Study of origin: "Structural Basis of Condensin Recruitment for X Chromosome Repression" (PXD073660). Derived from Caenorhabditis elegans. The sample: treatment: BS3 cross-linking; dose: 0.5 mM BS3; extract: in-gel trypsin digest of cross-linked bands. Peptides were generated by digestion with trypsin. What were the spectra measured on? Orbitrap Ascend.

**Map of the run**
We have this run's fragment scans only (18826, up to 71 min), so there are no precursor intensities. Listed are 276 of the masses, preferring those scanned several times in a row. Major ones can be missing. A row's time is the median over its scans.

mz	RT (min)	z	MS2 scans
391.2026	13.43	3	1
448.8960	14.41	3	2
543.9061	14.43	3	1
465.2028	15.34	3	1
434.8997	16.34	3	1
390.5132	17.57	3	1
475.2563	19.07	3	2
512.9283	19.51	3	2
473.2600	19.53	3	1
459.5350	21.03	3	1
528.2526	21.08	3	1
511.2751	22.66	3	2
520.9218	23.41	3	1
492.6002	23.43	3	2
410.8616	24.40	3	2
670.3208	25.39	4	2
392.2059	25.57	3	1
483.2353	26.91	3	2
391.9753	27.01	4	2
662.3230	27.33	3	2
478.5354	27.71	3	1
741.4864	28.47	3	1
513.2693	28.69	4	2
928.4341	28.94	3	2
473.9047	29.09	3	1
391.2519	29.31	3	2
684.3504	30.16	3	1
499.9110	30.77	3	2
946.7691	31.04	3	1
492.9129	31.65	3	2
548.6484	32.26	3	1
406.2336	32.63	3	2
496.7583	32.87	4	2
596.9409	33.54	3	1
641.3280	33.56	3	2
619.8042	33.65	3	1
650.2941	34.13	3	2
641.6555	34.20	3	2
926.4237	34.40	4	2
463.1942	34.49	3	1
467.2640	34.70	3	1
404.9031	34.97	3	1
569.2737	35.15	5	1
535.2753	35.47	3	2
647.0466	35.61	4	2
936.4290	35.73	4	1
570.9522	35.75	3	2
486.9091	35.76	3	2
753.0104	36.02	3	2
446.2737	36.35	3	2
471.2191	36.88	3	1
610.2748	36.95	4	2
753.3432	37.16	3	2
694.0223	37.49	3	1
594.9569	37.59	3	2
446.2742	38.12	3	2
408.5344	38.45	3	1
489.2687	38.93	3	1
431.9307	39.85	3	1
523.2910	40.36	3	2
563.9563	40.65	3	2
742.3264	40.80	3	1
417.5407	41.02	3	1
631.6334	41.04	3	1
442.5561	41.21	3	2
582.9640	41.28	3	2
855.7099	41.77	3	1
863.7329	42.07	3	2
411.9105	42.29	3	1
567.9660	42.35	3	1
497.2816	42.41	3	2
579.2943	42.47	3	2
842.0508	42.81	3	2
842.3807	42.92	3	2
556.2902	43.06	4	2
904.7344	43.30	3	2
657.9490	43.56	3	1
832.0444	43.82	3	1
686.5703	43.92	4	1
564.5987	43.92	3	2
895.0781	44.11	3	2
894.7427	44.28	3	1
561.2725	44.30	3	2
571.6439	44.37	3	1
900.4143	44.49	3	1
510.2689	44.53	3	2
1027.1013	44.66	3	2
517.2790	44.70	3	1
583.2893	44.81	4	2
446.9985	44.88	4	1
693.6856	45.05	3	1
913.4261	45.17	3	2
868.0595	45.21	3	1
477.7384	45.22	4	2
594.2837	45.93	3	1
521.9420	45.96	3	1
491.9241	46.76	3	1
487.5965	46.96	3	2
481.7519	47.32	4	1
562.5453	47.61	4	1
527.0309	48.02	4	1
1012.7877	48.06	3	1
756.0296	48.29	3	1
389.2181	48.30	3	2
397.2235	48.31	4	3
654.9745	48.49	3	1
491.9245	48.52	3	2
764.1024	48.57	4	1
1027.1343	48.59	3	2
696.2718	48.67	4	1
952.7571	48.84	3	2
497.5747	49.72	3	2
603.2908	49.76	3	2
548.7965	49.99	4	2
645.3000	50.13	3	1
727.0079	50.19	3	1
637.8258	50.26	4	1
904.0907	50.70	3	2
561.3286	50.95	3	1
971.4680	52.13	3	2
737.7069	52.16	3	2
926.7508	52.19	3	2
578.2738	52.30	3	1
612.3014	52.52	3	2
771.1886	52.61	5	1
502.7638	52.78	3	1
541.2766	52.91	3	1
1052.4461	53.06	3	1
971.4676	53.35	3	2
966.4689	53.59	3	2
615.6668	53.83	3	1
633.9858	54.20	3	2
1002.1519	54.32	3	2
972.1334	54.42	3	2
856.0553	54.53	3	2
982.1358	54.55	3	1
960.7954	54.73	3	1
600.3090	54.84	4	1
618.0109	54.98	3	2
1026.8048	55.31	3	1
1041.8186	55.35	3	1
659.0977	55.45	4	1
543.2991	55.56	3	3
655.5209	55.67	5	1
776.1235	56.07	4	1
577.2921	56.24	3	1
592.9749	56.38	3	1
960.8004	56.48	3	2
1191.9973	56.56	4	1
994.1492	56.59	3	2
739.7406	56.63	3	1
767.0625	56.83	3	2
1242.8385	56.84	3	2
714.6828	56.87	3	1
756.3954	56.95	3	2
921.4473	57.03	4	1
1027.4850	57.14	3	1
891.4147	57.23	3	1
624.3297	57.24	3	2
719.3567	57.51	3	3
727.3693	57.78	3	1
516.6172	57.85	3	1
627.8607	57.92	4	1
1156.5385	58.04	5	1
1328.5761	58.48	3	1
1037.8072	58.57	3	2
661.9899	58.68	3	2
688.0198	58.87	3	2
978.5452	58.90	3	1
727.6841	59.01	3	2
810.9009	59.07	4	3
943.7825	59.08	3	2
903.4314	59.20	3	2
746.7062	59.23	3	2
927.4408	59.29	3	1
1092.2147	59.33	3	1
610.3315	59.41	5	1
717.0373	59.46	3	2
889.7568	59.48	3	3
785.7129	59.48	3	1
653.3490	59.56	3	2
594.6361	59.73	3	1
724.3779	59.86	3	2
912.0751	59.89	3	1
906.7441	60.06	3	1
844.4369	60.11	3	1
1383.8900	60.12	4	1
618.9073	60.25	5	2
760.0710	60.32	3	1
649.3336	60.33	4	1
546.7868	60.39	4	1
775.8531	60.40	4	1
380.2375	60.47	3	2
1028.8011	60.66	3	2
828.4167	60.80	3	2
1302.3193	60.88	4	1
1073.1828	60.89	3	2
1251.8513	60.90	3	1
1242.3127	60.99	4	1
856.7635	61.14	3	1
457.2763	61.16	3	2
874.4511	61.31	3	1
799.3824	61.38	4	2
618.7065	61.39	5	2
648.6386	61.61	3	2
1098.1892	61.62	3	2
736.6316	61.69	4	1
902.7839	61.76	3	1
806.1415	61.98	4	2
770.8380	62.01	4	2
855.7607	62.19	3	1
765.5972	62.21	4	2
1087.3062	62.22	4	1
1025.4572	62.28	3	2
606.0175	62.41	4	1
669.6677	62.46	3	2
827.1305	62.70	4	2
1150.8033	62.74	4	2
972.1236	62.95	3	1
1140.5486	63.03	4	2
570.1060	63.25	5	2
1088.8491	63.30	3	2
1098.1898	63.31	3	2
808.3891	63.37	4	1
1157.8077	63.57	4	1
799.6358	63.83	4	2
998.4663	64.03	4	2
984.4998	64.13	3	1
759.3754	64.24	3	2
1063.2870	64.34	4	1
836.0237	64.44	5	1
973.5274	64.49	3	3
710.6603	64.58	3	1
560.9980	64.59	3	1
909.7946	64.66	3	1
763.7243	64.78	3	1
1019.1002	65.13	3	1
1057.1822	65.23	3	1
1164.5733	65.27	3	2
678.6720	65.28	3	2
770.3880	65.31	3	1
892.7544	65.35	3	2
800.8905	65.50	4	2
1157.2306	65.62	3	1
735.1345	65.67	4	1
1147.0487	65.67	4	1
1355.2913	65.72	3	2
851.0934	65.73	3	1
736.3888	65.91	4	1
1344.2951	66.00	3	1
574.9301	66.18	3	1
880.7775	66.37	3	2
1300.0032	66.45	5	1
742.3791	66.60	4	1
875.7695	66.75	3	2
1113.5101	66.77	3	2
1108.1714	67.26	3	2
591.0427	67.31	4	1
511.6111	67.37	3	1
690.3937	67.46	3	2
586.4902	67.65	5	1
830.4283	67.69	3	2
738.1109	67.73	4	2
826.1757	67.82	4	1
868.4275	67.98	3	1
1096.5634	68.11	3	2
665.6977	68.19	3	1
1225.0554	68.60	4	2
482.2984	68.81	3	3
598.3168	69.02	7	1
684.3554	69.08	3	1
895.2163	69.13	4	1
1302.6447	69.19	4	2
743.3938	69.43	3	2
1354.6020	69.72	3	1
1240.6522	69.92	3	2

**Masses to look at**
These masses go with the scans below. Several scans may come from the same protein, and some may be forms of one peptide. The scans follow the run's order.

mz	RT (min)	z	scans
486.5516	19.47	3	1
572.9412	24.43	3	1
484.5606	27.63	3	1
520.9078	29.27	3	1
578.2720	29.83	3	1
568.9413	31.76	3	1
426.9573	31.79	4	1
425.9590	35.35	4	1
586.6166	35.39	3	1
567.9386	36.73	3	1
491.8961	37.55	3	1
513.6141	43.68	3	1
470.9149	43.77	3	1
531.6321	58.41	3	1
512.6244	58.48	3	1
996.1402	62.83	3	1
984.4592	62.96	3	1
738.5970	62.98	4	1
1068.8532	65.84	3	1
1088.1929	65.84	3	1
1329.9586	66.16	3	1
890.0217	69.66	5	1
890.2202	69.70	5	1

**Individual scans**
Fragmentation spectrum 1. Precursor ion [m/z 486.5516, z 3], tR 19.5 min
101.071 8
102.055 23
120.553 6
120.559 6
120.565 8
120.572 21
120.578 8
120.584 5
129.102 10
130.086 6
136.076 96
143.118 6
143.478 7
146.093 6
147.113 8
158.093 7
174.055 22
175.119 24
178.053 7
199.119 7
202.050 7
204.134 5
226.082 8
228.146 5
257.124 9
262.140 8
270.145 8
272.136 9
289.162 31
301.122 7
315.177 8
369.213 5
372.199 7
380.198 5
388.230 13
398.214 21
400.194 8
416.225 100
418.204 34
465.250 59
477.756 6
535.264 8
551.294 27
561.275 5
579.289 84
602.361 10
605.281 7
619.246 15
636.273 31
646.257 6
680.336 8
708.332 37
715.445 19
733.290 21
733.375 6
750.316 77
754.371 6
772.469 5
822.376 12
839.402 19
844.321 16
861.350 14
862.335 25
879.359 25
Sequence: RASTYENW[Dioxidation]ENR
Conf.: 90%
Other contenders: none found
Protein: Condensin complex subunit 1 (dpy-28, Q9U2M1)
Assignments:
102.055,imm. E
136.076,imm. Y
158.093,b(3)^2
175.119,y(1)
228.146,b(2)
272.136,y(2)-NH3
289.162,y(2)
315.177,b(3)
388.230,a(4)
398.214,b(4)-H2O
400.194,y(3)-H2O
416.225,b(4)
418.204,y(3)
551.294,a(5)
561.275,b(5)-H2O
579.289,b(5)
619.246,y(4)-NH3
636.273,y(4)
680.336,a(6)
708.332,b(6)
733.290,y(5)-NH3
750.316,y(5)
822.376,b(7)
861.350,y(6)-H2O
862.335,y(6)-NH3
879.359,y(6)

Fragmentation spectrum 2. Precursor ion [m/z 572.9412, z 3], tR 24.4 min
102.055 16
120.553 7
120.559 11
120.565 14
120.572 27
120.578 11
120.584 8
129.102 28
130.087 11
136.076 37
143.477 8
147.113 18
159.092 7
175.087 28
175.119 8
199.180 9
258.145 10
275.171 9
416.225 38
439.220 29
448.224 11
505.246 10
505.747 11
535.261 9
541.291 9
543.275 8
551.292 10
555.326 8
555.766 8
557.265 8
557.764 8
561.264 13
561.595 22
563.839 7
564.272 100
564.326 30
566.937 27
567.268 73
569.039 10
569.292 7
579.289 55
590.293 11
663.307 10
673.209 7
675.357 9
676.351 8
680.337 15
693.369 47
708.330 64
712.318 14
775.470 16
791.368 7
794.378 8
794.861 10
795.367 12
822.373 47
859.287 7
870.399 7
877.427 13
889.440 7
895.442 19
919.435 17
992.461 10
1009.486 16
Relative to scan 1, the neutral mass is about 259.17 Da heavier. The peaks in common include scan 1's b(4), b(5), b(6) and b(7). Moved by the same mass: that scan's y(4) to 895.442 (y(6) here), y(5) to 1009.486 (y(7) here).
Sequence: RASTYENW[Oxidation]ENRFK
Conf.: 90%
Other contenders: none found
Protein: Condensin complex subunit 1 (dpy-28, Q9U2M1)
Assignments:
102.055,imm. E
129.102,y(1)-H2O
130.087,y(1)-NH3
136.076,imm. Y
147.113,y(1)
159.092,imm. W
416.225,b(4)
439.220,y(6)-H2O^2
448.224,y(6)^2
505.246,y(7)^2
505.747,y(7)^2 isotope
551.292,a(5)
564.326,y(4)
566.937,parent-H2O^3
567.268,parent-NH3^3
579.289,b(5)
675.357,y(5)-H2O
680.337,a(6)
693.369,y(5)
708.330,b(6)
712.318,b(11)^2
794.378,a(7)
822.373,b(7)
877.427,y(6)-H2O
895.442,y(6)
992.461,y(7)-NH3
1009.486,y(7)

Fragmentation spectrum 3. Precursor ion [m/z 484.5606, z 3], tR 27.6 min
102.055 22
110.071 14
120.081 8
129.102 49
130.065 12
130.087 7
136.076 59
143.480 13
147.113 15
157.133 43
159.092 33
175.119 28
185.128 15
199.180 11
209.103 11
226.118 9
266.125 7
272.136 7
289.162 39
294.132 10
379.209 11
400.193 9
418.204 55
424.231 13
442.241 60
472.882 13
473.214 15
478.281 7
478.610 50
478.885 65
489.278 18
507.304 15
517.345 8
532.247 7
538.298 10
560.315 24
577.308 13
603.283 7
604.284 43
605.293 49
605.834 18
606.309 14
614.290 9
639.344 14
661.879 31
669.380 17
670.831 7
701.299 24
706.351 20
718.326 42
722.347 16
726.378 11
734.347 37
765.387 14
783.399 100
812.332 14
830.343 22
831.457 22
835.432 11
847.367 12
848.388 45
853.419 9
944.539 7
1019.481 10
Compared with scan 1, this peptide measures about 5.97 Da lighter. Recurring here: that scan's y(1), y(2) and y(3).
Sequence: [Delta:H(2)C(2)]-RASTYENWENR
Conf.: 80%
Other contenders: anything else (confidence 20%)
Protein: Condensin complex subunit 1 (dpy-28, Q9U2M1), if the peptide is right
Assignments:
102.055,imm. E
136.076,imm. Y
159.092,imm. W
175.119,y(1)
272.136,y(2)-NH3
289.162,y(2)
294.132,y(4)-NH3^2
400.193,y(3)-H2O
418.204,y(3)
424.231,b(4)-H2O
442.241,b(4)
478.885,parent-NH3^3
604.284,y(4)
701.299,y(5)-NH3
706.351,a(6)
718.326,y(5)
734.347,b(6)
830.343,y(6)-NH3
847.367,y(6)
848.388,b(7)

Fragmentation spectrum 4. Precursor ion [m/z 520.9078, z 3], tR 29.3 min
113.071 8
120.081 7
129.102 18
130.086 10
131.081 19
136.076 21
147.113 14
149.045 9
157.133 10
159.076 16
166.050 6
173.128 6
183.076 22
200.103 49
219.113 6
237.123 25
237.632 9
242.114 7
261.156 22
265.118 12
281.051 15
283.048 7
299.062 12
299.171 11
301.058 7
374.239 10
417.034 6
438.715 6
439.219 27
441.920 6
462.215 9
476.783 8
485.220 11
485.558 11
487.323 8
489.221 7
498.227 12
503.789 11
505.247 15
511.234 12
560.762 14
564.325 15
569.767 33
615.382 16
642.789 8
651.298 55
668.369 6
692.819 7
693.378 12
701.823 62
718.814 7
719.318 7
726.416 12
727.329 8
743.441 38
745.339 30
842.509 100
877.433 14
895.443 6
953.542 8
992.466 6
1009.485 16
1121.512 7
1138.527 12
Against scan 2, the neutral mass is about 156.10 Da lighter. The peaks in common include that scan's y(1), y(4), y(6), y(7) and y(7)^2.
Sequence: ASTYENW[Oxidation]ENRFK
Conf.: 75%
Other contenders: anything else (confidence 25%)
Protein: Condensin complex subunit 1 (dpy-28, Q9U2M1), if the peptide is right
Assignments:
120.081,imm. F
129.102,y(1)-H2O
130.086,y(1)-NH3
131.081,a(2)
136.076,imm. Y
147.113,y(1)
159.076,b(2)
237.123,internal TY-CO
242.114,b(3)-H2O
265.118,internal TY
439.219,y(6)-H2O^2
505.247,y(7)^2
560.762,y(8)-H2O^2
564.325,y(4)
569.767,y(8)^2
642.789,y(9)-NH3^2
651.298,y(9)^2
692.819,y(10)-H2O^2
701.823,y(10)^2
745.339,y(11)^2
877.433,y(6)-H2O
895.443,y(6)
992.466,y(7)-NH3
1009.485,y(7)
1138.527,y(8)

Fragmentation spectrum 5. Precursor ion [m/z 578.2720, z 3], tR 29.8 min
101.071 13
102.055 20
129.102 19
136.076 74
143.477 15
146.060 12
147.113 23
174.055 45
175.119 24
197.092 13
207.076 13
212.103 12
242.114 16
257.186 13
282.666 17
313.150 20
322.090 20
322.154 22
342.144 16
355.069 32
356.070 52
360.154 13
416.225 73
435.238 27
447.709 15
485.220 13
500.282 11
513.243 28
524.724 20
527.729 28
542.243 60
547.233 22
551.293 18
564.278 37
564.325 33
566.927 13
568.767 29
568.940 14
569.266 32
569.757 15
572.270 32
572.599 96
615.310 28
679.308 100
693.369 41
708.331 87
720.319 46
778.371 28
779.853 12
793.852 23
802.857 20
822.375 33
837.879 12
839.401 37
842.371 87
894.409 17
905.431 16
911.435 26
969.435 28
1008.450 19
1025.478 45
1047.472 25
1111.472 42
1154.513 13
Against scan 1, the neutral mass is about 275.16 Da heavier. Shared peaks include scan 1's b(4), b(6) and b(7). Moved by the same mass: that scan's y(2) to 564.325 (y(4) here), y(3) to 693.369 (y(5) here), y(4) to 911.435 (y(6) here), y(5) to 1025.478 (y(7) here), y(6) to 1154.513 (y(8) here).
Sequence: RASTYENW[Dioxidation]ENRFK
Conf.: 90%
Other contenders: none found
Protein: Condensin complex subunit 1 (dpy-28, Q9U2M1)
Assignments:
102.055,imm. E
129.102,y(1)-H2O
136.076,imm. Y
147.113,y(1)
282.666,y(4)^2
416.225,b(4)
447.709,y(6)-NH3^2
513.243,y(7)^2
564.325,y(4)
572.270,parent-H2O^3
572.599,parent-NH3^3
693.369,y(5)
708.331,b(6)
720.319,b(11)^2
779.853,y(12)-H2O^2
793.852,b(12)^2
822.375,b(7)
894.409,y(6)-NH3
911.435,y(6)
1008.450,y(7)-NH3
1025.478,y(7)
1154.513,y(8)

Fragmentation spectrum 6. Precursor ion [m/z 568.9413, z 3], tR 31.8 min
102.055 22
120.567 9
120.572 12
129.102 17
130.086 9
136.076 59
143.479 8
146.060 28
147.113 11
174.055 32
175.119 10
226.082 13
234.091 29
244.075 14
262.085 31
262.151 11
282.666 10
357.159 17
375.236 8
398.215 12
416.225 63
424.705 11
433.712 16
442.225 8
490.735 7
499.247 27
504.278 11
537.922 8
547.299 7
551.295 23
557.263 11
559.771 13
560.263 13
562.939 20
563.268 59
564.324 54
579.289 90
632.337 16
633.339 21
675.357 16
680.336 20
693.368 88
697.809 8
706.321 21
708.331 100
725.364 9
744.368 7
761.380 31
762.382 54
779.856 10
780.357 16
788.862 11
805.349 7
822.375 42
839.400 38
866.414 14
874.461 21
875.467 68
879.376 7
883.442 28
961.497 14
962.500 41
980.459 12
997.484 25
Relative to scan 2, the neutral mass is about 12.00 Da lighter. The peaks in common include that scan's b(4), b(5), b(6), b(7), y(1), y(4) and y(5). Shifted by that mass, divided by the ion's charge: scan 2's b(11)^2 to 706.321, y(6) to 883.442, y(6)^2 to 442.225, y(7) to 997.484, y(7)^2 to 499.247.
Sequence: RASTYENW[Trp->Kynurenin]ENRFK
Conf.: 90%
Other contenders: none found
Protein: Condensin complex subunit 1 (dpy-28, Q9U2M1)
Assignments:
102.055,imm. E
129.102,y(1)-H2O
130.086,y(1)-NH3
136.076,imm. Y
147.113,y(1)
282.666,y(4)^2
398.215,b(4)-H2O
416.225,b(4)
433.712,y(6)-NH3^2
442.225,y(6)^2
490.735,y(7)-NH3^2
499.247,y(7)^2
547.299,y(4)-NH3
551.295,a(5)
562.939,parent-H2O^3
563.268,parent-NH3^3
564.324,y(4)
579.289,b(5)
675.357,y(5)-H2O
680.336,a(6)
693.368,y(5)
697.809,b(11)-NH3^2
706.321,b(11)^2
708.331,b(6)
779.856,b(12)^2
780.357,b(12)^2 isotope
805.349,b(7)-NH3
822.375,b(7)
866.414,y(6)-NH3
883.442,y(6)
980.459,y(7)-NH3
997.484,y(7)

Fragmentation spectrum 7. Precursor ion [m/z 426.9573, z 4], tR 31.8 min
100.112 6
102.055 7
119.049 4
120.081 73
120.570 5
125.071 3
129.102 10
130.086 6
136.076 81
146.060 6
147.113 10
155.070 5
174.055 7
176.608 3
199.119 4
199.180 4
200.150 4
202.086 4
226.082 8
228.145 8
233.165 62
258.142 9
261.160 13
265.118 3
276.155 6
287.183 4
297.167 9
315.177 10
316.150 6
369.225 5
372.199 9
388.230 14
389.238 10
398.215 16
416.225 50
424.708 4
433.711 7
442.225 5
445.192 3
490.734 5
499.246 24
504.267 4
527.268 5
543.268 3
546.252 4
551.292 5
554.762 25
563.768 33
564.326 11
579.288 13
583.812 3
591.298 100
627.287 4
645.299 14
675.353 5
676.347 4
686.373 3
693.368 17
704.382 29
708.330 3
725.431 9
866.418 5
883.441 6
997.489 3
The same neutral mass as scan 6, at another charge and at about the same time. Shared peaks include that scan's b(6), y(1), y(4), y(5), y(6), y(6)^2, y(7) and y(7)^2.
Sequence: RASTYENW[Trp->Kynurenin]ENRFK
Conf.: 90%
Other contenders: none found
Protein: Condensin complex subunit 1 (dpy-28, Q9U2M1)
Assignments:
102.055,imm. E
120.081,imm. F
129.102,y(1)-H2O
130.086,y(1)-NH3
136.076,imm. Y
147.113,y(1)
200.150,a(2)
228.145,b(2)
265.118,internal TY
287.183,a(3)
297.167,b(3)-H2O
315.177,b(3)
388.230,a(4)
398.215,b(4)-H2O
416.225,b(4)
433.711,y(6)-NH3^2
442.225,y(6)^2
490.734,y(7)-NH3^2
499.246,y(7)^2
551.292,a(5)
554.762,y(8)-H2O^2
563.768,y(8)^2
564.326,y(4)
579.288,b(5)
645.299,y(9)^2
675.353,y(5)-H2O
676.347,y(5)-NH3
693.368,y(5)
708.330,b(6)
866.418,y(6)-NH3
883.441,y(6)
997.489,y(7)

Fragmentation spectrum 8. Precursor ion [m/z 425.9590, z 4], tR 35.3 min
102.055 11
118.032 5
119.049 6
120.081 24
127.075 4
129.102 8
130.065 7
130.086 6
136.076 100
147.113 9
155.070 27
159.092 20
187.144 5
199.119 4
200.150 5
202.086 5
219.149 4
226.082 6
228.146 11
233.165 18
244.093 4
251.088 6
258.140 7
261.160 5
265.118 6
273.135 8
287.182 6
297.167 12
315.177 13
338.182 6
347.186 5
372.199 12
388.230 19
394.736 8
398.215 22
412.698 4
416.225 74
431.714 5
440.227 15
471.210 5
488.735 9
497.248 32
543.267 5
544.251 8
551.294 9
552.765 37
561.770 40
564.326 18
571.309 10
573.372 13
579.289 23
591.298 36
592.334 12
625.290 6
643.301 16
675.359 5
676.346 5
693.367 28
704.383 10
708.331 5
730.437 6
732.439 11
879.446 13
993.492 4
Relative to scan 7, the neutral mass is about 3.99 Da lighter. Recurring here: scan 7's b(2), b(3), b(4), b(5), b(6), y(1), y(4) and y(5). Shifted by that mass, divided by the ion's charge: that scan's y(6) to 879.446, y(6)^2 to 440.227, y(7) to 993.492, y(7)^2 to 497.248, y(8)^2 to 561.770.
Sequence: RASTYENWENRFK
Conf.: 99%
Other contenders: none found
Protein: Condensin complex subunit 1 (dpy-28, Q9U2M1)
Assignments:
102.055,imm. E
120.081,imm. F
129.102,y(1)-H2O
130.086,y(1)-NH3
136.076,imm. Y
147.113,y(1)
159.092,imm. W
200.150,a(2)
226.082,internal EN-H2O
228.146,b(2)
244.093,internal EN
265.118,internal TY
287.182,a(3)
297.167,b(3)-H2O
315.177,b(3)
338.182,y(5)-H2O^2
347.186,y(5)^2
388.230,a(4)
398.215,b(4)-H2O
416.225,b(4)
431.714,y(6)-NH3^2
440.227,y(6)^2
488.735,y(7)-NH3^2
497.248,y(7)^2
551.294,a(5)
552.765,y(8)-H2O^2
561.770,y(8)^2
564.326,y(4)
579.289,b(5)
643.301,y(9)^2
675.359,y(5)-H2O
676.346,y(5)-NH3
693.367,y(5)
708.331,b(6)
879.446,y(6)
993.492,y(7)

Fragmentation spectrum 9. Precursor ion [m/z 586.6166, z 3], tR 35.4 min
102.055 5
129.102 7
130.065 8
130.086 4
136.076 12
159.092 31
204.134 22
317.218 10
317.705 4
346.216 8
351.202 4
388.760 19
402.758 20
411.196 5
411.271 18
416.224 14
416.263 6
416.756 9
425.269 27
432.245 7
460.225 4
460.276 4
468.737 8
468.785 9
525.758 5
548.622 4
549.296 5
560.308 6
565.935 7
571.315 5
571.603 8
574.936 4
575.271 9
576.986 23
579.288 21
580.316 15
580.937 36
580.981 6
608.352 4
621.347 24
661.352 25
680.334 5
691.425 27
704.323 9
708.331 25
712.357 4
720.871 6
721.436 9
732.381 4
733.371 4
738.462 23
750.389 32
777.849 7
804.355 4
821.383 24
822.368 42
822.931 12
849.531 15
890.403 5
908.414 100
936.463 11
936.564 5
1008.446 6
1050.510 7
Sequence: unassigned

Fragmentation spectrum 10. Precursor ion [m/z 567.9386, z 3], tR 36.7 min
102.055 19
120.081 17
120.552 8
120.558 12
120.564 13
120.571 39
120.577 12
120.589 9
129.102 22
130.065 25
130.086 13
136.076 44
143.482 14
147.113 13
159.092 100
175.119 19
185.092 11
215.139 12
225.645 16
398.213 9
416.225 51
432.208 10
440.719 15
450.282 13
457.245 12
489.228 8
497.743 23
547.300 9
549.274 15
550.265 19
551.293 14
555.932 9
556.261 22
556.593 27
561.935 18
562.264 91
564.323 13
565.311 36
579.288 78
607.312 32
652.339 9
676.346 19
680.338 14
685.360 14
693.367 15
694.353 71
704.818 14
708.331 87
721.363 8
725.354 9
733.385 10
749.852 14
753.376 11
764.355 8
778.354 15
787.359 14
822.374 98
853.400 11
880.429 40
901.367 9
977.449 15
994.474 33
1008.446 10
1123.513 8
Compared with scan 8, this peptide measures about 0.99 Da heavier. The peaks in common include that scan's b(4), b(5), b(6) and y(1). Shifted by that mass, divided by the ion's charge: scan 8's y(4) to 565.311, y(5) to 694.353, y(6) to 880.429, y(6)^2 to 440.719, y(7) to 994.474.
Sequence: RASTYENWEN[Deamidated]RFK
Conf.: 98%
Other contenders: none found
Protein: Condensin complex subunit 1 (dpy-28, Q9U2M1)
Assignments:
102.055,imm. E
120.081,imm. F
129.102,y(1)-H2O
130.086,y(1)-NH3
136.076,imm. Y
147.113,y(1)
159.092,imm. W
225.645,y(3)^2
398.213,b(4)-H2O
416.225,b(4)
432.208,y(6)-NH3^2
440.719,y(6)^2
450.282,y(3)
489.228,y(7)-NH3^2
497.743,y(7)^2
547.300,y(4)-H2O
551.293,a(5)
561.935,parent-H2O^3
562.264,y(8)^2
565.311,y(4)
579.288,b(5)
676.346,y(5)-H2O
680.338,a(6)
694.353,y(5)
704.818,b(11)^2
708.331,b(6)
778.354,b(12)^2
822.374,b(7)
880.429,y(6)
977.449,y(7)-NH3
994.474,y(7)
1008.446,b(8)
1123.513,y(8)

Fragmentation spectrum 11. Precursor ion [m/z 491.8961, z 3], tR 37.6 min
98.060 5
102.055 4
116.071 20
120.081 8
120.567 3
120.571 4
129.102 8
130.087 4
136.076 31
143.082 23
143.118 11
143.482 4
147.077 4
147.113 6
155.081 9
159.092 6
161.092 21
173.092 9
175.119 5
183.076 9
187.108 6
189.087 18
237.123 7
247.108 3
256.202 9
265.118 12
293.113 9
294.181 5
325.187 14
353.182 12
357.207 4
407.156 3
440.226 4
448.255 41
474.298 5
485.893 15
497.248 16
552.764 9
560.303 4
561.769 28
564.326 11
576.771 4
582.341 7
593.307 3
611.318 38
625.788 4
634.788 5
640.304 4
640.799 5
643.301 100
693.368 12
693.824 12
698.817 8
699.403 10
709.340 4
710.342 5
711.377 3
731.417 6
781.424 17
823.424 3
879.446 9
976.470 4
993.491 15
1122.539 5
Against scan 8, this peptide measures about 227.14 Da lighter. Shared peaks include that scan's y(4), y(5), y(6), y(6)^2, y(7), y(7)^2, y(8)^2 and y(9)^2. Moved by the same mass: that scan's b(4) to 189.087 (b(2) here).
Sequence: STYENWENRFK
Conf.: 99%
Other contenders: none found
Protein: Condensin complex subunit 1 (dpy-28, Q9U2M1)
Assignments:
102.055,imm. E
120.081,imm. F
129.102,y(1)-H2O
130.087,y(1)-NH3
136.076,imm. Y
147.113,y(1)
159.092,imm. W
161.092,a(2)
189.087,b(2)
237.123,internal TY-CO
247.108,internal TY-H2O
265.118,internal TY
293.113,internal YE
294.181,y(2)
407.156,internal YEN
440.226,y(6)^2
485.893,parent-H2O^3
497.248,y(7)^2
552.764,y(8)-H2O^2
561.769,y(8)^2
564.326,y(4)
634.788,y(9)-NH3^2
643.301,y(9)^2
693.368,y(5)
693.824,y(10)^2
879.446,y(6)
976.470,y(7)-NH3
993.491,y(7)
1122.539,y(8)

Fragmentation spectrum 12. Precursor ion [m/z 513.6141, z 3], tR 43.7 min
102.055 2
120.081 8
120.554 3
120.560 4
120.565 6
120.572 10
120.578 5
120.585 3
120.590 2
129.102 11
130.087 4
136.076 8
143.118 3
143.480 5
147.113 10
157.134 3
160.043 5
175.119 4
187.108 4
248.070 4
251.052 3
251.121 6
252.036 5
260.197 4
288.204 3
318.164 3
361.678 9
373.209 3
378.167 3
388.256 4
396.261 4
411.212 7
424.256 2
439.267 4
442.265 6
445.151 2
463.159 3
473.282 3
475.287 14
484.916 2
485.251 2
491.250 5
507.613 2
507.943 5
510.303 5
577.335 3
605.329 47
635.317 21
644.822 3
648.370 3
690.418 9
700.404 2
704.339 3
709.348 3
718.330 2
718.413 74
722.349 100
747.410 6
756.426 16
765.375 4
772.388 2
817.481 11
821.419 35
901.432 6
Sequence: KVVDYLVSC[Carbamidomethyl]SGALK
Conf.: 99%
Other contenders: none found
Protein: Condensin complex subunit 1 (dpy-28, Q9U2M1)
Assignments:
129.102,y(1)-H2O
130.087,y(1)-NH3
136.076,imm. Y
147.113,y(1)
187.108,internal VS
248.070,internal SC[Carbamidomethyl]
260.197,y(2)
318.164,y(6)^2
361.678,y(7)^2
378.167,internal VDY
388.256,y(4)
411.212,y(8)^2
424.256,b(4)-H2O
442.265,b(4)
475.287,y(5)
491.250,internal VDYL
507.613,parent-H2O^3
577.335,a(5)
605.329,b(5)
635.317,y(6)
690.418,a(6)
700.404,b(6)-H2O
704.339,y(7)-H2O
718.413,b(6)
722.349,y(7)
817.481,b(7)
821.419,y(8)

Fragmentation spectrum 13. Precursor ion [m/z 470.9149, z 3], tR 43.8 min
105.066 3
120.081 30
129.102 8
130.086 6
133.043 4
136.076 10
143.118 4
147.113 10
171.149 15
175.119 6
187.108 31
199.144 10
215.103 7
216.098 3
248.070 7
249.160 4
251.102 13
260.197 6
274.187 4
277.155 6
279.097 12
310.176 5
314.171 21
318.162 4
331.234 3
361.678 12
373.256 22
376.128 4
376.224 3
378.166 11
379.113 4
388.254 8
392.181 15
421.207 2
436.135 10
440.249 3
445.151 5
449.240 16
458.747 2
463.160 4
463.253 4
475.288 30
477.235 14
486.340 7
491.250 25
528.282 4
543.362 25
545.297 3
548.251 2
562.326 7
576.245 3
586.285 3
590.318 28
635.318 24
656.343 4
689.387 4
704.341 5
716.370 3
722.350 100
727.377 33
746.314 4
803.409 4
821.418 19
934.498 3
Compared with scan 12, the neutral mass is about 128.10 Da lighter. The peaks in common include that scan's y(2), y(4), y(5), y(6), y(6)^2, y(7), y(7)^2 and y(8). Moved by the same mass: that scan's b(4) to 314.171 (b(3) here), b(5) to 477.235 (b(4) here), b(6) to 590.318 (b(5) here), b(7) to 689.387 (b(6) here).
Sequence: VVDYLVSC[Carbamidomethyl]SGALK
Conf.: 99%
Other contenders: none found
Protein: Condensin complex subunit 1 (dpy-28, Q9U2M1)
Assignments:
129.102,y(1)-H2O
130.086,y(1)-NH3
133.043,imm. C(cam)
136.076,imm. Y
147.113,y(1)
171.149,a(2)
187.108,internal VS
199.144,b(2)
215.103,internal VD
216.098,internal SGA
248.070,internal SC[Carbamidomethyl]
249.160,internal YL-CO
251.102,internal DY-CO
260.197,y(2)
277.155,internal YL
279.097,internal DY
314.171,b(3)
318.162,y(6)^2
331.234,y(3)
361.678,y(7)^2
376.128,internal C[Carbamidomethyl]SGA
376.224,internal YLV
378.166,internal VDY
388.254,y(4)
392.181,internal DYL
449.240,a(4)
458.747,y(9)-H2O^2
463.253,internal YLVS
475.288,y(5)
477.235,b(4)
491.250,internal VDYL
562.326,a(5)
590.318,b(5)
635.318,y(6)
689.387,b(6)
704.341,y(7)-H2O
722.350,y(7)
803.409,y(8)-H2O
821.418,y(8)
934.498,y(9)

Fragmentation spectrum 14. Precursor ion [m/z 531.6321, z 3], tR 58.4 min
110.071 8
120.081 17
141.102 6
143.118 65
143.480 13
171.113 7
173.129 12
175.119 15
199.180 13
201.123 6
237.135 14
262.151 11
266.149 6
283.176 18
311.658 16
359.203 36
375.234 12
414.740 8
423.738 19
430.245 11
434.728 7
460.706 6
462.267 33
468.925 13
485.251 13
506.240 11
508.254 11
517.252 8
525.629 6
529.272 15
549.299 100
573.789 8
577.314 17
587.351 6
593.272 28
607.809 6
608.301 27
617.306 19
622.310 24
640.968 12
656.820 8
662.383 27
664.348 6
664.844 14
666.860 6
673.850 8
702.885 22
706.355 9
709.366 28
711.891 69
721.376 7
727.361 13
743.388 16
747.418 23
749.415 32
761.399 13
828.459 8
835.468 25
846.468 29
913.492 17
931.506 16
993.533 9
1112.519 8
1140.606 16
Sequence: GIPK[Carbamidomethyl]FFPSLSSLSR
Conf.: 75%
Other contenders: anything else (confidence 25%)
Protein: Condensin complex subunit 1 (dpy-28, Q9U2M1), if the peptide is right
Assignments:
120.081,imm. F
143.118,a(2)
171.113,b(2)
173.129,internal SL-CO
175.119,y(1)
201.123,internal SL
262.151,y(2)
266.149,y(5)-H2O^2
283.176,internal PK[Carbamidomethyl]
375.234,y(3)
423.738,y(8)^2
430.245,internal PK[Carbamidomethyl]F
462.267,y(4)
525.629,parent-H2O^3
549.299,y(5)
577.314,internal PK[Carbamidomethyl]FF
662.383,y(6)
702.885,y(12)-H2O^2
711.891,y(12)^2
747.418,b(6)
749.415,y(7)
761.399,internal PK[Carbamidomethyl]FFPS
828.459,y(8)-H2O
846.468,y(8)
913.492,b(8)-H2O
931.506,b(8)
993.533,y(9)
1140.606,y(10)

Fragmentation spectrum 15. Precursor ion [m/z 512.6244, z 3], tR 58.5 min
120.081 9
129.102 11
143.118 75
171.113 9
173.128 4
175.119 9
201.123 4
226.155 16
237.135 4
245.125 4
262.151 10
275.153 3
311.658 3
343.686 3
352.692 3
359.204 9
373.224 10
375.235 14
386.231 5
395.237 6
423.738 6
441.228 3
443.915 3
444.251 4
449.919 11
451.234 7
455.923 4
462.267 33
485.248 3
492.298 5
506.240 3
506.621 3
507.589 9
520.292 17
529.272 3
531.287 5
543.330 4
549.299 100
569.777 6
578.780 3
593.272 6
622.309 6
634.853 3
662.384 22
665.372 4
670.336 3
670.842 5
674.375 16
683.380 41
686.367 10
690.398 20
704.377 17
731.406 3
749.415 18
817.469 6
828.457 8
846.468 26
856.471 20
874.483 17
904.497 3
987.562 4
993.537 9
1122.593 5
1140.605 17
Sequence: GIPKFFPSLSSLSR
Conf.: 99%
Other contenders: none found
Protein: Condensin complex subunit 1 (dpy-28, Q9U2M1)
Assignments:
120.081,imm. F
143.118,a(2)
171.113,b(2)
173.128,internal SL-CO
175.119,y(1)
201.123,internal SL
226.155,internal PK
245.125,y(2)-NH3
262.151,y(2)
275.153,y(5)^2
373.224,internal PKF
375.235,y(3)
423.738,y(8)^2
455.923,y(12)^3
462.267,y(4)
506.621,parent-H2O^3
520.292,internal PKFF
531.287,y(5)-H2O
543.330,b(5)
549.299,y(5)
634.853,y(11)^2
662.384,y(6)
674.375,y(12)-H2O^2
683.380,y(12)^2
690.398,b(6)
704.377,internal PKFFPS
731.406,y(7)-H2O
749.415,y(7)
828.457,y(8)-H2O
846.468,y(8)
856.471,b(8)-H2O
874.483,b(8)
987.562,b(9)
993.537,y(9)
1122.593,y(10)-H2O
1140.605,y(10)

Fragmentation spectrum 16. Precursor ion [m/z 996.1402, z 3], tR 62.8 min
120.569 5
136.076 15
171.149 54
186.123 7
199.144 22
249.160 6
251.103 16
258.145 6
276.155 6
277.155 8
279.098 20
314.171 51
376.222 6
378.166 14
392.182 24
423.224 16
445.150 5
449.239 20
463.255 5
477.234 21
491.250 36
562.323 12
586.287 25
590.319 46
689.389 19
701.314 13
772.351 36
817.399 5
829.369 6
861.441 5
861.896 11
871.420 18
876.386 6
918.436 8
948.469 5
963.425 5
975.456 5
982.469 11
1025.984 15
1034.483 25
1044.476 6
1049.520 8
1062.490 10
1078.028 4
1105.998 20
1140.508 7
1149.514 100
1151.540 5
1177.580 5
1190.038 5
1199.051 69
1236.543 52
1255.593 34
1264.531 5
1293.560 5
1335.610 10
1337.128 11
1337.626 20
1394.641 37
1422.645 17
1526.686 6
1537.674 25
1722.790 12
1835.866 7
Relative to scan 13, this peptide measures about 1575.68 Da heavier. The peaks in common include that scan's b(2), b(3), b(4), b(5) and b(6). Moved by the same mass, divided by the ion's charge: that scan's y(1) to 1722.790 (y(14) here), y(2) to 1835.866 (y(15) here), y(6)^2 to 1105.998 (y(19)^2 here).
Sequence: VVDYLVSC[Carbamidomethyl]SGALK[Carbamidomethyl]DSVSDYVADYFEK
Conf.: 90%
Other contenders: none found
Protein: Condensin complex subunit 1 (dpy-28, Q9U2M1)
Assignments:
136.076,imm. Y
171.149,a(2)
199.144,b(2)
249.160,internal YL-CO
251.103,internal DY-CO
258.145,y(2)-H2O
276.155,y(2)
277.155,internal YL
279.098,internal DY
314.171,b(3)
376.222,internal YLV
378.166,y(6)-NH3^2
392.182,internal DYL
423.224,y(3)
449.239,a(4)
463.255,internal YLVS
477.234,b(4)
491.250,internal VDYL
562.323,a(5)
586.287,y(4)
590.319,b(5)
689.389,b(6)
701.314,y(5)
772.351,y(6)
817.399,b(15)-H2O^2
861.896,y(14)^2
871.420,y(7)
918.436,y(15)^2
982.469,y(17)^2
1025.984,y(18)^2
1034.483,y(8)
1062.490,b(10)-H2O
1105.998,y(19)^2
1140.508,y(20)-H2O^2
1149.514,y(9)
1151.540,b(11)
1190.038,y(21)-H2O^2
1199.051,y(21)^2
1236.543,y(10)
1255.593,y(22)^2
1335.610,y(11)
1337.128,y(23)^2
1337.626,y(23)^2 isotope
1394.641,y(24)^2
1422.645,y(12)
1537.674,y(13)
1722.790,y(14)
1835.866,y(15)

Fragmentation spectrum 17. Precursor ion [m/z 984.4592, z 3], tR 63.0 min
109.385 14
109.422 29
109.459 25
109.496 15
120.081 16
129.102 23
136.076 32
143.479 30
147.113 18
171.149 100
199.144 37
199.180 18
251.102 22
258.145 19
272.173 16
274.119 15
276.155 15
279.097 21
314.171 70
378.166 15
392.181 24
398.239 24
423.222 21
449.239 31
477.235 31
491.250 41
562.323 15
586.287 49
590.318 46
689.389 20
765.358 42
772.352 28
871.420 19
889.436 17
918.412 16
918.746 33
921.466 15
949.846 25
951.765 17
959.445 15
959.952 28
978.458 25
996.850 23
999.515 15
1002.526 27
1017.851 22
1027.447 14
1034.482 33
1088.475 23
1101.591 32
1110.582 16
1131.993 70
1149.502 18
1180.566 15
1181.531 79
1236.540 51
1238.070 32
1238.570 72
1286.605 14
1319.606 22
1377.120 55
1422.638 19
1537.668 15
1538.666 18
Sequence: none found

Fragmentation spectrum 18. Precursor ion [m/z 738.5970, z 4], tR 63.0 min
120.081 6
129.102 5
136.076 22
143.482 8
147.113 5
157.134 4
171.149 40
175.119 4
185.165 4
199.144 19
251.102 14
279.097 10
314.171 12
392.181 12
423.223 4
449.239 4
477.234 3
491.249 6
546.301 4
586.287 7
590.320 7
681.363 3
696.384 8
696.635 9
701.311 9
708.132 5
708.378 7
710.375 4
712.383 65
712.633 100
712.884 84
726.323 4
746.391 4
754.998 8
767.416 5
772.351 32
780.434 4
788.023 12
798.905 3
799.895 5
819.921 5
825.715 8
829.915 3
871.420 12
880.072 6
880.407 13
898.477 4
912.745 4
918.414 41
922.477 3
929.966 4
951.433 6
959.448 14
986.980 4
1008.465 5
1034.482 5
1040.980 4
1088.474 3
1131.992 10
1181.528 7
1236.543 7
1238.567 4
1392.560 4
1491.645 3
Against scan 16, this peptide measures about 35.04 Da lighter. Shared peaks include scan 16's b(5), y(3), y(4), y(5), y(6), y(7), y(8) and y(10). Shifted by that mass, divided by the ion's charge: scan 16's y(18)^2 to 1008.465, y(19)^2 to 1088.474, y(21)^2 to 1181.528.
Sequence: VVDYLVSC[Carbamidomethyl]SGALKDSVSDYVADYFEK with a sodium ion in place of a proton (+21.982 Da) (unlocalised)
Conf.: 90%
Other contenders: none found
Protein: Condensin complex subunit 1 (dpy-28, Q9U2M1)
Assignments:
120.081,imm. F
129.102,y(1)-H2O
136.076,imm. Y
147.113,y(1)
171.149,a(2)
199.144,b(2)
251.102,internal DY-CO
279.097,internal DY
314.171,b(3)
392.181,internal DYL
423.223,y(3)
449.239,a(4)
477.234,b(4)
491.249,internal VDYL
586.287,y(4)
590.320,b(5)
701.311,y(5)
754.998,y(20)^3
772.351,y(6)
788.023,y(21)^3
825.715,y(22)^3
871.420,y(7)
880.072,y(23)^3
880.407,y(23)^3 isotope
918.414,y(24)^3
951.433,y(25)^3
959.448,b(18)^2
1008.465,y(18)^2
1034.482,y(8)
1040.980,b(19)^2
1088.474,y(19)^2
1131.992,y(20)^2
1181.528,y(21)^2
1236.543,y(10)

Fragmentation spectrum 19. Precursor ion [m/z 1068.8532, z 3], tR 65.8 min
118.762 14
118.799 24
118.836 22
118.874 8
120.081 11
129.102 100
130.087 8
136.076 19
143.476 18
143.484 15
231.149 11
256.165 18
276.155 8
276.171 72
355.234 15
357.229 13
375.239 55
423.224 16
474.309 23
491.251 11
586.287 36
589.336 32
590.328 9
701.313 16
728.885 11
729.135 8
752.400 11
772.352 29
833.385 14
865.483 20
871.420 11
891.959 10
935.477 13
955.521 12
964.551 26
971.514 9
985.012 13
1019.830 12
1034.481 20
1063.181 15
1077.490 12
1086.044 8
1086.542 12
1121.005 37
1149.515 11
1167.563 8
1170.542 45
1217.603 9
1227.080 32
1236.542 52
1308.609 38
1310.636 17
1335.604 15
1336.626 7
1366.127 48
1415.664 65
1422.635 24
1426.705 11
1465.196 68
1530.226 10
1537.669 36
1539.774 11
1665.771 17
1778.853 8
Compared with scan 16, the neutral mass is about 218.14 Da heavier. Shared peaks include scan 16's y(6), y(7), y(8), y(9), y(10), y(11), y(12) and y(13).
Sequence: FKVVDYLVSC[Carbamidomethyl]SGALKDSVSDYVADYFEK
Conf.: 99%
Other contenders: none found
Protein: Condensin complex subunit 1 (dpy-28, Q9U2M1)
Assignments:
120.081,imm. F
129.102,y(1)-H2O
130.087,y(1)-NH3
136.076,imm. Y
276.155,y(2)
276.171,b(2)
357.229,b(3)-H2O
375.239,b(3)
423.224,y(3)
474.309,b(4)
491.251,internal VDYL
586.287,y(4)
589.336,b(5)
701.313,y(5)
752.400,b(6)
772.352,y(6)
833.385,y(14)^2
865.483,b(7)
871.420,y(7)
891.959,b(16)^2
935.477,b(17)^2
964.551,b(8)
985.012,b(18)^2
1019.830,y(27)^3
1034.481,y(8)
1063.181,parent-NH3^3
1077.490,y(19)^2
1086.044,b(20)^2
1086.542,b(20)^2 isotope
1121.005,y(20)^2
1149.515,y(9)
1167.563,b(21)^2
1170.542,y(21)^2
1227.080,y(22)^2
1236.542,y(10)
1308.609,y(23)^2
1335.604,y(11)
1366.127,y(24)^2
1415.664,y(25)^2
1422.635,y(12)
1426.705,b(13)
1465.196,b(26)^2
1537.669,y(13)
1539.774,b(14)
1665.771,y(14)
1778.853,y(15)

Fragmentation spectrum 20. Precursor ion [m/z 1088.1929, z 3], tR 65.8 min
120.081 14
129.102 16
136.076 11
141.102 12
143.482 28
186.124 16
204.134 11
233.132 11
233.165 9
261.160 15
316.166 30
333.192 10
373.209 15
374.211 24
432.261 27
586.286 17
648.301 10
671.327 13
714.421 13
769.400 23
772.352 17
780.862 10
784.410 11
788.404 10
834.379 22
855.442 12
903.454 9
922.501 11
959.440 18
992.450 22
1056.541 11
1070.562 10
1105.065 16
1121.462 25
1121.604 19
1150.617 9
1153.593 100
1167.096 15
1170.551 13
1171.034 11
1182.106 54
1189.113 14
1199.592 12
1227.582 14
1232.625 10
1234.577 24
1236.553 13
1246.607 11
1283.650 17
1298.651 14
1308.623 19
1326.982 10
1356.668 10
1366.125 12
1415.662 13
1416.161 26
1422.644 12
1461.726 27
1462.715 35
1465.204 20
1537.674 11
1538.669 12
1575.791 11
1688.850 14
Sequence: FK[Carboxymethyl]VVDYLVSC[Carbamidomethyl]SGALKDSVSDYVADYFEK
Conf.: 40%
Other contenders: anything else (confidence 60%)
Protein: Condensin complex subunit 1 (dpy-28, Q9U2M1), if the peptide is right
Assignments:
120.081,imm. F
129.102,y(1)-H2O
136.076,imm. Y
316.166,b(2)-H2O
586.286,y(4)
772.352,y(6)
1170.551,y(21)^2
1236.553,y(10)
1308.623,y(23)^2
1356.668,b(11)
1366.125,y(24)^2
1415.662,y(25)^2
1416.161,y(25)^2 isotope
1422.644,y(12)
1465.204,y(26)^2
1537.674,y(13)
1538.669,y(13) isotope

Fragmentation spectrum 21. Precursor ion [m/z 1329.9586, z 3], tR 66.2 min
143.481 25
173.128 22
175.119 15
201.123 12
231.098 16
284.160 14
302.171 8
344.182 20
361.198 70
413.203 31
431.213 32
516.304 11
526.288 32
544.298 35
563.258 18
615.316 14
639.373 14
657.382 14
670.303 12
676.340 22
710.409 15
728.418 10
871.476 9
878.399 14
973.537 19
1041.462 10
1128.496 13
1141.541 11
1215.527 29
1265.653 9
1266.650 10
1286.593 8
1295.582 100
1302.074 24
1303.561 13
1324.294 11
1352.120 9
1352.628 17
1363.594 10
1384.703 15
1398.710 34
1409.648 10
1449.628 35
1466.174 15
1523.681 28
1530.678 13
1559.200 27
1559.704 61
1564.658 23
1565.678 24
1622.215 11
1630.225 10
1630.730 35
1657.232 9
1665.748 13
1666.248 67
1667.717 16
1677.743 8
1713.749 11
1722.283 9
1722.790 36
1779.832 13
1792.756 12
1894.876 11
Sequence: SITEIIAE[Methyl]ADNNIPSEQIDKDIDSFSSYSDISDWR
Conf.: 90%
Other contenders: none found
Protein: Condensin complex subunit 1 (dpy-28, Q9U2M1)
Assignments:
173.128,a(2)
175.119,y(1)
201.123,b(2)
231.098,internal TE
284.160,b(3)-H2O
302.171,b(3)
344.182,internal ITE
361.198,y(2)
413.203,b(4)-H2O
431.213,b(4)
516.304,a(5)
526.288,b(5)-H2O
544.298,b(5)
563.258,y(4)
639.373,b(6)-H2O
657.382,b(6)
670.303,internal PSEQID
676.340,y(5)
710.409,b(7)-H2O
728.418,b(7)
871.476,b(8)
878.399,y(7)
1041.462,y(8)
1128.496,y(9)
1215.527,y(10)
1295.582,y(22)^2
1324.294,parent-NH3^3
1352.120,y(23)^2
1352.628,y(23)^2 isotope
1398.710,b(13)
1449.628,y(12)
1466.174,y(25)^2
1523.681,y(26)^2
1559.200,y(27)^2
1559.704,y(27)^2 isotope
1564.658,y(13)
1622.215,y(28)-NH3^2
1630.730,y(28)^2
1657.232,y(29)-H2O^2
1666.248,y(29)^2
1677.743,y(14)
1722.790,y(30)^2
1792.756,y(15)

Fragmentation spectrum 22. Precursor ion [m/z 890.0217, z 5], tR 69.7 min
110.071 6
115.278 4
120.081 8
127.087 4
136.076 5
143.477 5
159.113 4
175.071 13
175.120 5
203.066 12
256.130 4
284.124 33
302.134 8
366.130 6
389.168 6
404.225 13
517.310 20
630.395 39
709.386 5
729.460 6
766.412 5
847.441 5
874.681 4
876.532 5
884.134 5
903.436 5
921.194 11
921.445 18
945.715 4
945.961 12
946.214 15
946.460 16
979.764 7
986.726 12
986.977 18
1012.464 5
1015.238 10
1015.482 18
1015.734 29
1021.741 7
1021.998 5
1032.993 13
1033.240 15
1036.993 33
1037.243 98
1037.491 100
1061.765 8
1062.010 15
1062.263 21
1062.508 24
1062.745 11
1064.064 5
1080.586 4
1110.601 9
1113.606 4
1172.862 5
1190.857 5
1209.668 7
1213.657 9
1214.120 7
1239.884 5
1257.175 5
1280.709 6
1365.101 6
Sequence: DSVSDYVADYFEKNESGEDHSVDVELVHAVSM[Oxidation]FVILTQR
Conf.: 90%
Other contenders: none found
Protein: Condensin complex subunit 1 (dpy-28, Q9U2M1)
Assignments:
110.071,imm. H
120.081,imm. F
136.076,imm. Y
175.071,a(2)
175.120,y(1)
203.066,b(2)
284.124,b(3)-H2O
302.134,b(3)
366.130,internal SDY
389.168,b(4)
404.225,y(3)
517.310,y(4)
630.395,y(5)
709.386,y(12)^2
729.460,y(6)
847.441,y(22)^3
876.532,y(7)
1110.601,y(9)
1190.857,b(32)^3
1209.668,y(10)
1239.884,b(33)^3
1280.709,y(11)

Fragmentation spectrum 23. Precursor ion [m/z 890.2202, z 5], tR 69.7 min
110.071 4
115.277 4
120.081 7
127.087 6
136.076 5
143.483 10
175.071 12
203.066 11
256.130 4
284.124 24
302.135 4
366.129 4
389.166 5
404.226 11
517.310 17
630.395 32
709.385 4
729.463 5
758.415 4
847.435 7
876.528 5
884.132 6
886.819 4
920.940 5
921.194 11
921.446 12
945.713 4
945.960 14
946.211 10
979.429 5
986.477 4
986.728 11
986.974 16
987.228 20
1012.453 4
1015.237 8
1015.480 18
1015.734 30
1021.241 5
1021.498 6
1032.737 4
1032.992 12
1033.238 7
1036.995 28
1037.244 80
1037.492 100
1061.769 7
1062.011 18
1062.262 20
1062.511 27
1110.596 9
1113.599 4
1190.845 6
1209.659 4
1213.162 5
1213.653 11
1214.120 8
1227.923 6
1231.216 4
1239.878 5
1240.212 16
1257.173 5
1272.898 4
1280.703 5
Sequence: DSVSDYVADYFEKNESGEDHSVDVELVHAVSM[Oxidation]FVILTQR isolated at M+1
Conf.: 80%
Other contenders: DSVSDYVADYFEKN[Deamidated]ESGEDHSVDVELVHAVSM[Oxidation]FVILTQR (confidence 5%)
Protein: Condensin complex subunit 1 (dpy-28, Q9U2M1)
Assignments, assuming the first:
110.071,imm. H
120.081,imm. F
136.076,imm. Y
175.071,a(2)
203.066,b(2)
284.124,b(3)-H2O
302.135,b(3)
366.129,internal SDY
389.166,b(4)
404.226,y(3)
517.310,y(4)
630.395,y(5)
709.385,y(12)^2
729.463,y(6)
847.435,y(22)^3
876.528,y(7)
1110.596,y(9)
1190.845,b(32)^3
1209.659,y(10)
1239.878,b(33)^3
1240.212,b(33)^3 isotope
1272.898,b(34)^3
1280.703,y(11)

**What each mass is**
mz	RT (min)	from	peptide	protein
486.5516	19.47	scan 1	RASTYENW[Dioxidation]ENR	dpy-28
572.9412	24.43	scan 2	RASTYENW[Oxidation]ENRFK	dpy-28
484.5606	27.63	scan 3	[Delta:H(2)C(2)]-RASTYENWENR (uncertain)	dpy-28, if the peptide is right
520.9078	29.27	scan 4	ASTYENW[Oxidation]ENRFK (uncertain)	dpy-28, if the peptide is right
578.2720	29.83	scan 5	RASTYENW[Dioxidation]ENRFK	dpy-28
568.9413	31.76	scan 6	RASTYENW[Trp->Kynurenin]ENRFK	dpy-28
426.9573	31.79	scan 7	RASTYENW[Trp->Kynurenin]ENRFK	dpy-28
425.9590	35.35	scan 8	RASTYENWENRFK	dpy-28
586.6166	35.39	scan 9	not assigned	-
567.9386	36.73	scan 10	RASTYENWEN[Deamidated]RFK	dpy-28
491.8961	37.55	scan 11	STYENWENRFK	dpy-28
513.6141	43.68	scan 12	KVVDYLVSC[Carbamidomethyl]SGALK	dpy-28
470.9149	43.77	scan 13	VVDYLVSC[Carbamidomethyl]SGALK	dpy-28
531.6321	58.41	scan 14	GIPK[Carbamidomethyl]FFPSLSSLSR (uncertain)	dpy-28, if the peptide is right
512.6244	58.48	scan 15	GIPKFFPSLSSLSR	dpy-28
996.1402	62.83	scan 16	VVDYLVSC[Carbamidomethyl]SGALK[Carbamidomethyl]DSVSDYVADYFEK	dpy-28
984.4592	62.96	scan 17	not assigned	-
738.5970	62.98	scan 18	VVDYLVSC[Carbamidomethyl]SGALKDSVSDYVADYFEK + a sodium ion in place of a proton (+21.982 Da) (site open)	dpy-28
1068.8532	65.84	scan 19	FKVVDYLVSC[Carbamidomethyl]SGALKDSVSDYVADYFEK	dpy-28
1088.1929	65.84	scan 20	FK[Carboxymethyl]VVDYLVSC[Carbamidomethyl]SGALKDSVSDYVADYFEK (only a guess)	dpy-28, if the peptide is right
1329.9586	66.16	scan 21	SITEIIAE[Methyl]ADNNIPSEQIDKDIDSFSSYSDISDWR	dpy-28
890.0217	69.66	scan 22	DSVSDYVADYFEKNESGEDHSVDVELVHAVSM[Oxidation]FVILTQR	dpy-28
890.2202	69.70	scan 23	DSVSDYVADYFEKNESGEDHSVDVELVHAVSM[Oxidation]FVILTQR isolated at M+1 (uncertain)	dpy-28

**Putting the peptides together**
- Scans 1, 2, 5, 6, 7, 8, 10, 11, 12, 13, 15, 16, 18, 19, 21, 22 and 23: 10 peptides of Condensin complex subunit 1 (dpy-28, Q9U2M1). These scans cover residues 47-160 of its 1499 residues. Scans 3, 4, 14 and 20 may belong here too.